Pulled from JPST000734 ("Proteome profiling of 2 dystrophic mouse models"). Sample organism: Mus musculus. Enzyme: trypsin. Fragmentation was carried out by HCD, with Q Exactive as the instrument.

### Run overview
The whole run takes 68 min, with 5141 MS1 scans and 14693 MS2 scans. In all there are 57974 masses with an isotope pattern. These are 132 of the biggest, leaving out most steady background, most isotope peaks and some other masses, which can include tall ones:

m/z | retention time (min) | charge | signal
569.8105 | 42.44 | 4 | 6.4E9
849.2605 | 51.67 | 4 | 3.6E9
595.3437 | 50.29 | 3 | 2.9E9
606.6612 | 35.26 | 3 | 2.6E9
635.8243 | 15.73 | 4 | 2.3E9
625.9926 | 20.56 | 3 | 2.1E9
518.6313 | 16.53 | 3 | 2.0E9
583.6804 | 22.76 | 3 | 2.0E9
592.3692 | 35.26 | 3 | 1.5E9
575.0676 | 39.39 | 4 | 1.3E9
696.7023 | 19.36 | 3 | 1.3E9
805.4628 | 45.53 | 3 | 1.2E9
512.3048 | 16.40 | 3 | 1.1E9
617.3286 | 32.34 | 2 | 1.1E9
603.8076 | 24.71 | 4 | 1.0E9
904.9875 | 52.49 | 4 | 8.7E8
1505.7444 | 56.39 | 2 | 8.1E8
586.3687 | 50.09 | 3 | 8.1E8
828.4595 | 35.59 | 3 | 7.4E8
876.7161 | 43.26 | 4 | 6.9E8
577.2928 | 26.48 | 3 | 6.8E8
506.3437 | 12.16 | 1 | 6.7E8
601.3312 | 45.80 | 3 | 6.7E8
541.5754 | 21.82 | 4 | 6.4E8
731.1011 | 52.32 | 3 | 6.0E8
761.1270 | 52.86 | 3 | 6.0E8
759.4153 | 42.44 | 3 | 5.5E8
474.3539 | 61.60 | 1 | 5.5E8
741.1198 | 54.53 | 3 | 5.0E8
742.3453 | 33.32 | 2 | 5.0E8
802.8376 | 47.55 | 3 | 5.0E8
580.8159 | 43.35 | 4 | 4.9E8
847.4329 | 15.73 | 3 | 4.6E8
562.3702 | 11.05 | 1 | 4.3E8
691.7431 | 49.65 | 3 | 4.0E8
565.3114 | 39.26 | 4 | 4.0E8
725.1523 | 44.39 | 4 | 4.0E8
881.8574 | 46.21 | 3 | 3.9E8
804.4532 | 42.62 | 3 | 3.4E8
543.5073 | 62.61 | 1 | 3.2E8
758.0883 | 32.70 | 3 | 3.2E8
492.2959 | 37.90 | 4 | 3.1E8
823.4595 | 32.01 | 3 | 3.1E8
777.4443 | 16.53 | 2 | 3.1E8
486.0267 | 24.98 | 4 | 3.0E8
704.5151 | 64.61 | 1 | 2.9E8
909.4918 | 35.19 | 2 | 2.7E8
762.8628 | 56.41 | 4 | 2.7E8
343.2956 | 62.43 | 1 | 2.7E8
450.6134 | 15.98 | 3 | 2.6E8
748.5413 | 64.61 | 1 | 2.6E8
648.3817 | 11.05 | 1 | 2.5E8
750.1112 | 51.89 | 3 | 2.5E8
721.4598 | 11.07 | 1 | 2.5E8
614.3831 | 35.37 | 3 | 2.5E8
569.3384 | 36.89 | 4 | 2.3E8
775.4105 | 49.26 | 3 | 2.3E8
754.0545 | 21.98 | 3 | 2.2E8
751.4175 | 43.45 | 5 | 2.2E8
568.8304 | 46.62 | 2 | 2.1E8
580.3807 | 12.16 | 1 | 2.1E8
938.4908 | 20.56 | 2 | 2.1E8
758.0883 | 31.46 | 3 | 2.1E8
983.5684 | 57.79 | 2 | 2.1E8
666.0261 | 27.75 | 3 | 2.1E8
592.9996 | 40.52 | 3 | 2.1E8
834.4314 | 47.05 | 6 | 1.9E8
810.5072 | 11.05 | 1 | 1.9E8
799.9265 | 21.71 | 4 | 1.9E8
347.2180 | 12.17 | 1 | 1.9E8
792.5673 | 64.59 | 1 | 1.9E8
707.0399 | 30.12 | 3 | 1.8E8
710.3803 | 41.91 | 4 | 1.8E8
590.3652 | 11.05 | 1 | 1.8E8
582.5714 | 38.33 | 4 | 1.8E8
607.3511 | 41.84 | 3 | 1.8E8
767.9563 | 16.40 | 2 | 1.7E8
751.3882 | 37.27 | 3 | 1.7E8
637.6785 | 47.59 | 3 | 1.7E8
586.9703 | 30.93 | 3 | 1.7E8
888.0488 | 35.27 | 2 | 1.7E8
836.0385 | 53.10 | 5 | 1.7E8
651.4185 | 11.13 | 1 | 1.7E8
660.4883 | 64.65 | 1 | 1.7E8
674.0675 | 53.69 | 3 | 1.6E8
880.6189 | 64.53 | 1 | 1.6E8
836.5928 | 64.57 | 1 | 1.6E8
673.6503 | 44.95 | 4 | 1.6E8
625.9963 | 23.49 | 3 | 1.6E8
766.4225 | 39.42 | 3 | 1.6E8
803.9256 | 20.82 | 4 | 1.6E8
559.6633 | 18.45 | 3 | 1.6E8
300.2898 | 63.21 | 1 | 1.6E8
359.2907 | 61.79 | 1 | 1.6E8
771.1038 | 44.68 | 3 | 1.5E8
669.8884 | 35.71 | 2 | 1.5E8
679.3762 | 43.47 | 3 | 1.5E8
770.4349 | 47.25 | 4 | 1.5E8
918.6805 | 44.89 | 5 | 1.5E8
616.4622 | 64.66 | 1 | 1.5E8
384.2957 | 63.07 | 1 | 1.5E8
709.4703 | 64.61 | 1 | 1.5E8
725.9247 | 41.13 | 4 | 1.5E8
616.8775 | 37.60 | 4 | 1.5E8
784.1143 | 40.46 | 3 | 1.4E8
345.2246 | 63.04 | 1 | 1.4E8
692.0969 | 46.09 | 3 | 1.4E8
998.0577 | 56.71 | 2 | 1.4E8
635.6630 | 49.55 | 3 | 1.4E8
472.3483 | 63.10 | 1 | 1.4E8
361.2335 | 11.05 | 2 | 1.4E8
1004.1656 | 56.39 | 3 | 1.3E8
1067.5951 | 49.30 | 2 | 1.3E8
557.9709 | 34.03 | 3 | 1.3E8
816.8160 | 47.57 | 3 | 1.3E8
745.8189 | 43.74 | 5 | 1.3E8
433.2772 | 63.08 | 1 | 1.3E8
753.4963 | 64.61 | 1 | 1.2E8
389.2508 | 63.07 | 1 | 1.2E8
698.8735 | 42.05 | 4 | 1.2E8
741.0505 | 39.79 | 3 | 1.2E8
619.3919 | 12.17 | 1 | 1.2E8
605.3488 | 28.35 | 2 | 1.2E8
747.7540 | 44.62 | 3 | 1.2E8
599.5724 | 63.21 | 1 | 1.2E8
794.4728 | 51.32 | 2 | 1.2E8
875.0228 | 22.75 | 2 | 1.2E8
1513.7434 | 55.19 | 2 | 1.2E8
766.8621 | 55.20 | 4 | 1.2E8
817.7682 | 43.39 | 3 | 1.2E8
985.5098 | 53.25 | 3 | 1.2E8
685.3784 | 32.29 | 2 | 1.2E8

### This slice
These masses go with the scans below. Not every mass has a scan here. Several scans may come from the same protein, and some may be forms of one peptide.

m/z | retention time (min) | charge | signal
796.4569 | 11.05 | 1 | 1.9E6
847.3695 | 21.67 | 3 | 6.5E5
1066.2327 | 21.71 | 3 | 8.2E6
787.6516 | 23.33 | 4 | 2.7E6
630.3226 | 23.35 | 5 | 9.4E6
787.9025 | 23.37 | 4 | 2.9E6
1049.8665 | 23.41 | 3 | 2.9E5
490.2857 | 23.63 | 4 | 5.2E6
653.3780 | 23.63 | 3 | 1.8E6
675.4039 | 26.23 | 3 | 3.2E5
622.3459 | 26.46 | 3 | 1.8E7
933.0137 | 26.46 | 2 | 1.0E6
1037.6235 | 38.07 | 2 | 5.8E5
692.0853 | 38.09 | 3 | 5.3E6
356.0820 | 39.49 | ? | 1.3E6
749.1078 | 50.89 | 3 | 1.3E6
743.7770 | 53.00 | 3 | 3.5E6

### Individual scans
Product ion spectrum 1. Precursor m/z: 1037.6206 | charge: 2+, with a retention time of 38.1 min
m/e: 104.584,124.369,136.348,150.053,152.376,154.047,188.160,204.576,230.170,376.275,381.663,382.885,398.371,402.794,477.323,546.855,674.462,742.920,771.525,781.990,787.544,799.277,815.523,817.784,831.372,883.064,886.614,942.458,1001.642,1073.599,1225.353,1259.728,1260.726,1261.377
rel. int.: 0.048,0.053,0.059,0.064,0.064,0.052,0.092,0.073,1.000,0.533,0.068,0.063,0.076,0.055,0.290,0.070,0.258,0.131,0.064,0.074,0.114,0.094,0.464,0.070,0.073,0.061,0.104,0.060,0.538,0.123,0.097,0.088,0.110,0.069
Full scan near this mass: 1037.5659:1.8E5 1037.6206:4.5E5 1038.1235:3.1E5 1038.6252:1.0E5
Match: [TMT6plex]-SK[TMT6plex]LVDEEPQLTK[TMT6plex] - 0.99
Labelled peaks:
230.17 → cleaved tag
376.28 → y(1)+
477.32 → y(2)+
674.46 → b(2)+
742.92 → b(9)++
787.54 → b(3)+
815.52 → y(5)+
886.61 → b(4)+
1001.64 → b(5)+
1073.60 → y(7)+
1259.73 → b(7)+
1260.73 → b(7)+ iso1

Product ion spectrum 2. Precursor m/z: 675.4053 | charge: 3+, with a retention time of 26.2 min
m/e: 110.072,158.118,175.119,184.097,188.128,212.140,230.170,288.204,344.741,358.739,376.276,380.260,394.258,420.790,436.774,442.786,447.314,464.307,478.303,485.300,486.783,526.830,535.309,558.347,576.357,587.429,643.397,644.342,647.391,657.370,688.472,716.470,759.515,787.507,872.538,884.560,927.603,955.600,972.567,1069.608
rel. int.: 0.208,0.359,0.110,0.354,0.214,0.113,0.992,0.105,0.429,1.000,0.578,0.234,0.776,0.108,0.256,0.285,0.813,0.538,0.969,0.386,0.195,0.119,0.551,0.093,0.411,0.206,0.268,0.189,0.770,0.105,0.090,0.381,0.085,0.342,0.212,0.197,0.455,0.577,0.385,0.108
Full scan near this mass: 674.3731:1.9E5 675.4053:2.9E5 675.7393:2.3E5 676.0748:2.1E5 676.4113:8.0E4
Match: [TMT6plex]-K[TMT6plex]EAPAPPK[Succinyl]AEAK[TMT6plex] - 0.90
Labelled peaks:
230.17 → cleaved tag
358.74 → b(2)++
376.28 → y(1)+
394.26 → b(3)++
442.79 → b(4)++
447.31 → y(2)+
478.30 → b(5)++
486.78 → y(6)++
526.83 → b(6)++
535.31 → y(7)++
558.35 → y(3)-H2O+
576.36 → y(3)+
587.43 → b(1)+
647.39 → y(4)+
688.47 → a(2)+
716.47 → b(2)+
759.52 → a(3)+
787.51 → b(3)+
884.56 → b(4)+
927.60 → a(5)+
955.60 → b(5)+
972.57 → y(6)+
1069.61 → y(7)+

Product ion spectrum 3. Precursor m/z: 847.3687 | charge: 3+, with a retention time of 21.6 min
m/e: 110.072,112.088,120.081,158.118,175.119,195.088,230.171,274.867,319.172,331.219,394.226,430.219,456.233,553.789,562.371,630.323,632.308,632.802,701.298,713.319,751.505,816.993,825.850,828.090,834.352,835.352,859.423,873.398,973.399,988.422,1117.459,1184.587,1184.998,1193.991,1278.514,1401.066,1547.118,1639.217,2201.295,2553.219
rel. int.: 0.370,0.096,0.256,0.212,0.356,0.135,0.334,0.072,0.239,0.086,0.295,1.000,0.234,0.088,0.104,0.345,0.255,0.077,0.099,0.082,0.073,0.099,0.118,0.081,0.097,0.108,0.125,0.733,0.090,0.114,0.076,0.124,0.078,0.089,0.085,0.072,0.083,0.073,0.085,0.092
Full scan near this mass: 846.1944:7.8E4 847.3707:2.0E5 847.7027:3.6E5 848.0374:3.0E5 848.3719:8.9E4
Match: [TMT6plex]-TC[Carbamidomethyl]RPDQFEC[Carbamidomethyl]EDGSC[Carbamidomethyl]IHGSR - 0.99
Labelled peaks:
110.07 → immonium H
112.09 → immonium R-NH3
120.08 → immonium F
175.12 → y(1)+
195.09 → HG internal
230.17 → cleaved tag
319.17 → y(3)+
331.22 → b(1)+
430.22 → b(5)++
456.23 → y(4)+
630.32 → b(3)-NH3+
632.31 → b(8)++
825.85 → b(11)-NH3++
834.35 → b(11)++
859.42 → b(5)+
873.40 → y(8)+
988.42 → y(9)+
1117.46 → y(10)+

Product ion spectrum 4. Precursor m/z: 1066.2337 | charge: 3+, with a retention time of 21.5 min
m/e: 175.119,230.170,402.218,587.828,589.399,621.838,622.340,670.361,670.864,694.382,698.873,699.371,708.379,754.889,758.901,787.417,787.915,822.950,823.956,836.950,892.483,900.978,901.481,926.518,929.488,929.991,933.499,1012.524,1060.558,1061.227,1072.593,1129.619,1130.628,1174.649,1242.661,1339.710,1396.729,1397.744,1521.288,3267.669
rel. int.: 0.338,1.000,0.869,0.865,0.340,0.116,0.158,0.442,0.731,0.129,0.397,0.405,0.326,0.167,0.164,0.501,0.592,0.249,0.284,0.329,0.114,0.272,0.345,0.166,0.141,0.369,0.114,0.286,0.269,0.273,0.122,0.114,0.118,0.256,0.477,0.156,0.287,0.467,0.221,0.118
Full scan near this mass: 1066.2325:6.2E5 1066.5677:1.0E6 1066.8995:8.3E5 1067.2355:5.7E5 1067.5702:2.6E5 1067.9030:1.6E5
Match: [TMT6plex]-GDTGAK[TMT6plex]GEP[Oxidation]GATGVQGPP[Oxidation]GPAGEEGK[TMT6plex]R - 0.70
Labelled peaks:
175.12 → y(1)+
230.17 → cleaved tag
402.22 → b(2)+
587.83 → b(8)++
589.40 → y(3)+
621.84 → y(10)++
622.34 → y(10)++ iso1
670.36 → y(11)++
698.87 → y(12)++
699.37 → b(11)-H2O++
708.38 → b(11)++
758.90 → b(12)++
787.42 → b(13)++
787.92 → b(13)++ iso1
836.95 → b(14)++
900.98 → b(15)++
901.48 → b(15)++ iso1
929.49 → b(16)++
1060.56 → precursor-NH3+++
1072.59 → y(8)+
1129.62 → y(9)+
1130.63 → y(9)+ iso1
1174.65 → b(8)+
1242.66 → y(10)+
1339.71 → y(11)+
1396.73 → y(12)+
1397.74 → b(11)-H2O+

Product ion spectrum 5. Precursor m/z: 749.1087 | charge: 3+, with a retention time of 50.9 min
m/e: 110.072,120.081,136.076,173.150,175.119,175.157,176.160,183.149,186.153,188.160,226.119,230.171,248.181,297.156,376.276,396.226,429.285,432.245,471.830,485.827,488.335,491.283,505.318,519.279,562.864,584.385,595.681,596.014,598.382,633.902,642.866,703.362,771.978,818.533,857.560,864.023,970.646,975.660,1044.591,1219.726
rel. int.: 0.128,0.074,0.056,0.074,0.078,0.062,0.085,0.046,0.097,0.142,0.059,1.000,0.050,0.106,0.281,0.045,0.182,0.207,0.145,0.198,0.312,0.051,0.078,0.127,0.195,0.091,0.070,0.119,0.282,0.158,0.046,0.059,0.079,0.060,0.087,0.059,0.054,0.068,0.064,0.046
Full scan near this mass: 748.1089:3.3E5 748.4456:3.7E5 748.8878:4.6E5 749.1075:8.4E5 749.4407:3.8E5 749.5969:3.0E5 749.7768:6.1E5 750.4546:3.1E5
Match: [TMT6plex]-W[Oxidation]SPSPLIEDLK[TMT6plex]EK[TMT6plex] - 0.90
Labelled peaks:
230.17 → cleaved tag
376.28 → y(1)+
432.25 → b(1)+
488.34 → y(4)++
491.28 → a(2)+
505.32 → y(2)+
519.28 → b(2)+
703.36 → b(4)+
771.98 → y(9)++
864.02 → y(11)++
975.66 → y(4)+
1219.73 → y(6)+

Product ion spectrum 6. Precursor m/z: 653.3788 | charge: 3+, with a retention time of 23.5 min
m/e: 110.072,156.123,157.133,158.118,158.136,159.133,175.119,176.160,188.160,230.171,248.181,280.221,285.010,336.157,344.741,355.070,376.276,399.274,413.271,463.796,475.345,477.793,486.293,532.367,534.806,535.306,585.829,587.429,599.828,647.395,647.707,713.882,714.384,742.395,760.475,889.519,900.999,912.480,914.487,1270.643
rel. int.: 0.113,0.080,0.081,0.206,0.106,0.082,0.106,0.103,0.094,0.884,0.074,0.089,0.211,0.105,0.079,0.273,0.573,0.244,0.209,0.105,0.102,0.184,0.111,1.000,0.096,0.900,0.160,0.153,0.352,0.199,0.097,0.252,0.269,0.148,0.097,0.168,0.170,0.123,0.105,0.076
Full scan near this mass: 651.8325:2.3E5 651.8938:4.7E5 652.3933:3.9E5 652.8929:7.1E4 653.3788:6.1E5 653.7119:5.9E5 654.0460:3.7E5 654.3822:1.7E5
Match: [TMT6plex]-K[TMT6plex]THEDELDGVK[TMT6plex] - 0.99
Labelled peaks:
110.07 → immonium H
230.17 → cleaved tag
344.74 → b(2)++
376.28 → y(1)+
413.27 → b(3)++
475.35 → y(2)+
477.79 → b(4)++
532.37 → y(3)+
535.31 → b(5)++
587.43 → b(1)+
599.83 → b(6)++
647.40 → y(4)+
647.71 → precursor-NH3+++
713.88 → b(8)++
714.38 → b(8)++ iso1
742.40 → b(9)++
760.48 → y(5)+
889.52 → y(6)+
1270.64 → y(9)+

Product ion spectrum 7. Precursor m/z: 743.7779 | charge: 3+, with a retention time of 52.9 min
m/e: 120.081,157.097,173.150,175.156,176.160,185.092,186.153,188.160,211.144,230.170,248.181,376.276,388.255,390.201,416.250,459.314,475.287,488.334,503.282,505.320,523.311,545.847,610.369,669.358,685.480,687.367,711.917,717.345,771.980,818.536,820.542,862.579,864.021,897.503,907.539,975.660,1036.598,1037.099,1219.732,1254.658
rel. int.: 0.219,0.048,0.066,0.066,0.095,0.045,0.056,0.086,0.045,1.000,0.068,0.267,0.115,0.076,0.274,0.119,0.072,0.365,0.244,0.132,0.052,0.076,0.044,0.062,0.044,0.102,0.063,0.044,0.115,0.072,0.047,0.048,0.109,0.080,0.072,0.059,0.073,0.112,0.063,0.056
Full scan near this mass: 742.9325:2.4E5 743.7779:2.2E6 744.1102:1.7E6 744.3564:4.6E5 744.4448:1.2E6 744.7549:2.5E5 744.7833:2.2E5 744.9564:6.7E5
Compared with scan 5, this peptide measures about 15.99 Da lighter. The peaks in common include scan 5's y(1)+, y(2)+, y(4)+, y(4)++, y(6)+, y(9)++ and y(11)++. Moved by the same mass: that scan's b(1)+ to 416.25, b(2)+ to 503.28, b(4)+ to 687.37.
Match: [TMT6plex]-WSPSPLIEDLK[TMT6plex]EK[TMT6plex] - 0.99
Labelled peaks:
157.10 → SP-CO internal
185.09 → SP internal
211.14 → PL internal
230.17 → cleaved tag
376.28 → y(1)+
388.26 → a(1)+
416.25 → b(1)+
475.29 → a(2)+
488.33 → y(4)++
503.28 → b(2)+
505.32 → y(2)+
545.85 → y(5)++
610.37 → y(6)++
669.36 → b(4)-H2O+
687.37 → b(4)+
771.98 → y(9)++
862.58 → y(3)+
864.02 → y(11)++
897.50 → b(6)+
907.54 → y(12)++
975.66 → y(4)+
1219.73 → y(6)+
1254.66 → b(9)+

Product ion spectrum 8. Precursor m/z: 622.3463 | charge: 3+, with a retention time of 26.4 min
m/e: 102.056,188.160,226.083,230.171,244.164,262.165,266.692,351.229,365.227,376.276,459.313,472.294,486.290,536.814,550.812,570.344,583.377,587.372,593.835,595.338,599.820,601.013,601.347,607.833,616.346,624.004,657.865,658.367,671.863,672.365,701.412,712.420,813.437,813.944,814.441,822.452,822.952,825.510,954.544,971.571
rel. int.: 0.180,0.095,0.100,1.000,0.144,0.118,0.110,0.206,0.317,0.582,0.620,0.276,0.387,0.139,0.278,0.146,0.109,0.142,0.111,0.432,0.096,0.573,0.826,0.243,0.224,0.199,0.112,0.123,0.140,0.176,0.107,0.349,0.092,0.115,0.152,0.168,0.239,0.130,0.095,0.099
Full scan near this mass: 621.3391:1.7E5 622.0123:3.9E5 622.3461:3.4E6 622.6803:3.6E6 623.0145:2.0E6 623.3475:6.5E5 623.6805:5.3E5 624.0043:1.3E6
Match: [TMT6plex]-TRLELEENQM[Oxidation]K[TMT6plex] - 0.99
Labelled peaks:
102.06 → immonium E
230.17 → cleaved tag
244.16 → b(2)++
365.23 → b(4)++
376.28 → y(1)+
459.31 → y(2)-CH4SO+
486.29 → b(6)++
550.81 → b(7)++
583.38 → b(3)-NH3+
587.37 → y(3)-CH4SO+
601.01 → precursor-CH4SO+++
601.35 → precursor-CH4SO+++ iso1
607.83 → b(8)++
616.35 → precursor-H2O+++
671.86 → b(9)++
672.37 → b(9)++ iso1
701.41 → y(4)-CH4SO+
712.42 → b(4)-NH3+
825.51 → b(5)-NH3+
954.54 → b(6)-NH3+
971.57 → b(6)+

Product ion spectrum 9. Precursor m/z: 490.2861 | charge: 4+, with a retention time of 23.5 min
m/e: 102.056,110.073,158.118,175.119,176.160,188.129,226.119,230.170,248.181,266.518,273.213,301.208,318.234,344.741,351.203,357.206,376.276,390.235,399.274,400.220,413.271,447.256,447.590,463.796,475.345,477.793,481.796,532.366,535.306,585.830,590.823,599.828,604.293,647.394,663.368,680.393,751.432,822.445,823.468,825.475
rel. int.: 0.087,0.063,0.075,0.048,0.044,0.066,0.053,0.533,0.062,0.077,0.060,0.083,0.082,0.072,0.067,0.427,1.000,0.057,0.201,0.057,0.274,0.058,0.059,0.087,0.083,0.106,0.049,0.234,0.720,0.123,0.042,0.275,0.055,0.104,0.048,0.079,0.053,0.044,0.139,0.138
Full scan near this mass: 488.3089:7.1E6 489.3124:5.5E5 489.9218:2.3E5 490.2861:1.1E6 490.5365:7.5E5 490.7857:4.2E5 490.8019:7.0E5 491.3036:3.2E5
The same neutral mass as scan 6, at another charge and at about the same time. The peaks in common include that scan's b(3)++, b(4)++, b(5)++, b(6)++, y(1)+, y(2)+, y(3)+ and y(4)+.
Match: [TMT6plex]-K[TMT6plex]THEDELDGVK[TMT6plex] - 0.99
Labelled peaks:
102.06 → immonium E
110.07 → immonium H
230.17 → cleaved tag
344.74 → b(2)++
357.21 → b(5)+++
376.28 → y(1)+
400.22 → b(6)+++
413.27 → b(3)++
475.35 → y(2)+
477.79 → b(4)++
532.37 → y(3)+
535.31 → b(5)++
590.82 → b(6)-H2O++
599.83 → b(6)++
647.39 → y(4)+

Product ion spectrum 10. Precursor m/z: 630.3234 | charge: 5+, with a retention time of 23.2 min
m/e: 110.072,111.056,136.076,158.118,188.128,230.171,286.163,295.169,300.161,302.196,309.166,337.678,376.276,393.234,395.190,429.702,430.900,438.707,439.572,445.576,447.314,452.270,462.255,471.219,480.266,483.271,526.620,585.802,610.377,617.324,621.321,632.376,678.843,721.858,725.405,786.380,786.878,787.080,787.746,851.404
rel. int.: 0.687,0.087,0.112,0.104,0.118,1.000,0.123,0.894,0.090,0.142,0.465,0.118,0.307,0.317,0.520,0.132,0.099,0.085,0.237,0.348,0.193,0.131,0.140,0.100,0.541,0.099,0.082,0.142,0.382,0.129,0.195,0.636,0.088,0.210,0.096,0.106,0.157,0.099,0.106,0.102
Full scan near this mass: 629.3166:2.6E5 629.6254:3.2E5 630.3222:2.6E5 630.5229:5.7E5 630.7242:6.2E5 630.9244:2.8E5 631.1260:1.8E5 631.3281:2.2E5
Match: [TMT6plex]-YSHGDSTK[TMT6plex]LEESNASSRDDYAK[TMT6plex] - 0.99
Labelled peaks:
110.07 → immonium H
136.08 → immonium Y
230.17 → cleaved tag
300.16 → b(3)-H2O++
309.17 → b(3)++
337.68 → b(4)++
376.28 → y(1)+
393.23 → b(1)+
395.19 → b(5)++
429.70 → b(6)-H2O++
438.71 → b(6)++
445.58 → b(8)+++
447.31 → y(2)+
452.27 → a(2)+
462.26 → b(2)-H2O+
480.27 → b(2)+
483.27 → b(9)+++
585.80 → y(8)++
610.38 → y(3)+
617.32 → b(3)+
621.32 → y(9)++
721.86 → y(11)++
725.41 → y(4)+
786.38 → y(12)++
786.88 → y(12)++ iso1
787.08 → y(17)+++

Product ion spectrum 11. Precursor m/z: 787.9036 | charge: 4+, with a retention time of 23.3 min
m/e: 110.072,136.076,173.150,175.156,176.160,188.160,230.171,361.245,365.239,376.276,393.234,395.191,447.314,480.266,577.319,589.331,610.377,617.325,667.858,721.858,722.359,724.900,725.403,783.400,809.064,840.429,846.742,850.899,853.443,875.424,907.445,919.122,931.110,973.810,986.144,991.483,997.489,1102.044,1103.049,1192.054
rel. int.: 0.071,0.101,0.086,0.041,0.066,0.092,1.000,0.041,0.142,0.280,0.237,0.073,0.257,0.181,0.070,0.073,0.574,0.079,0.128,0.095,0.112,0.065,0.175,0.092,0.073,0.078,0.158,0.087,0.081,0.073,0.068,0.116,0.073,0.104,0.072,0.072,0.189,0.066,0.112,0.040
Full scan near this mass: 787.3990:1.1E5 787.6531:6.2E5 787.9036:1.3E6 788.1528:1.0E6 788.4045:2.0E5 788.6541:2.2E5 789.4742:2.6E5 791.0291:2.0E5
Match: [TMT6plex]-YSHGDSTK[TMT6plex]LEESNASSRDDYAK[TMT6plex] at M+1 - 0.99
Labelled peaks:
110.07 → immonium H
136.08 → immonium Y
230.17 → cleaved tag
365.24 → a(1)+
376.28 → y(1)+
393.23 → b(1)+
395.19 → b(5)++
447.31 → y(2)+
480.27 → b(2)+
589.33 → a(3)+
610.38 → y(3)+
617.33 → b(3)+
667.86 → b(8)++
721.86 → y(11)++
722.36 → y(11)++ iso1
725.40 → y(4)+
783.40 → precursor-NH3++++
840.43 → y(5)+
846.74 → b(19)+++
850.90 → y(13)++
853.44 → b(11)++
907.45 → y(14)++
919.12 → y(21)+++

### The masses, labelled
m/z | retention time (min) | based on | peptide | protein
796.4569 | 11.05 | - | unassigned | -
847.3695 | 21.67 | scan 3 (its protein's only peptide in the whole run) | [TMT6plex]-TC[Carbamidomethyl]RPDQFEC[Carbamidomethyl]EDGSC[Carbamidomethyl]IHGSR | Vldlr (rests on one peptide)
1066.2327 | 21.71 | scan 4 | [TMT6plex]-GDTGAK[TMT6plex]GEP[Oxidation]GATGVQGPP[Oxidation]GPAGEEGK[TMT6plex]R (uncertain) | Col1a1, if the peptide is right
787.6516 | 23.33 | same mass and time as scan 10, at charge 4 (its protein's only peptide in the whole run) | [TMT6plex]-YSHGDSTK[TMT6plex]LEESNASSRDDYAK[TMT6plex] | Ppp1r3a (rests on one peptide)
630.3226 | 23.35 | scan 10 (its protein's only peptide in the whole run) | [TMT6plex]-YSHGDSTK[TMT6plex]LEESNASSRDDYAK[TMT6plex] | Ppp1r3a (rests on one peptide)
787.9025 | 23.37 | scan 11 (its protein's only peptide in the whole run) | [TMT6plex]-YSHGDSTK[TMT6plex]LEESNASSRDDYAK[TMT6plex] at M+1 | Ppp1r3a (rests on one peptide)
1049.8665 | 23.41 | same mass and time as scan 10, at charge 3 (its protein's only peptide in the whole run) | [TMT6plex]-YSHGDSTK[TMT6plex]LEESNASSRDDYAK[TMT6plex] | Ppp1r3a (rests on one peptide)
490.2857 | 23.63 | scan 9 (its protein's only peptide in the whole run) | [TMT6plex]-K[TMT6plex]THEDELDGVK[TMT6plex] | Ccpg1 (rests on one peptide)
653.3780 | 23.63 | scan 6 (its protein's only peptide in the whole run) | [TMT6plex]-K[TMT6plex]THEDELDGVK[TMT6plex] | Ccpg1 (rests on one peptide)
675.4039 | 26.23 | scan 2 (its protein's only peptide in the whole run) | [TMT6plex]-K[TMT6plex]EAPAPPK[Succinyl]AEAK[TMT6plex] | Rpl23a (rests on one peptide)
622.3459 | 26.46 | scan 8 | [TMT6plex]-TRLELEENQM[Oxidation]K[TMT6plex] | Abcf2
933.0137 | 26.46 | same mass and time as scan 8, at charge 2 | [TMT6plex]-TRLELEENQM[Oxidation]K[TMT6plex] | Abcf2
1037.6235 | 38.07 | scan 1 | [TMT6plex]-SK[TMT6plex]LVDEEPQLTK[TMT6plex] | Abcf2
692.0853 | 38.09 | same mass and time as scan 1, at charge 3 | [TMT6plex]-SK[TMT6plex]LVDEEPQLTK[TMT6plex] | Abcf2
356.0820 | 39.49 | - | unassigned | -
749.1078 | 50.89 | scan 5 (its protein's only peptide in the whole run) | [TMT6plex]-W[Oxidation]SPSPLIEDLK[TMT6plex]EK[TMT6plex] | Acad10 (rests on one peptide)
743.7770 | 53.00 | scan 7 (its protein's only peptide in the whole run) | [TMT6plex]-WSPSPLIEDLK[TMT6plex]EK[TMT6plex] | Acad10 (rests on one peptide)

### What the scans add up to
- Scans 1 and 8: 2 peptides of ATP-binding cassette sub-family F member 2 (Abcf2, Q99LE6). These scans cover residues 321-331 and 612-623 of its 628 residues.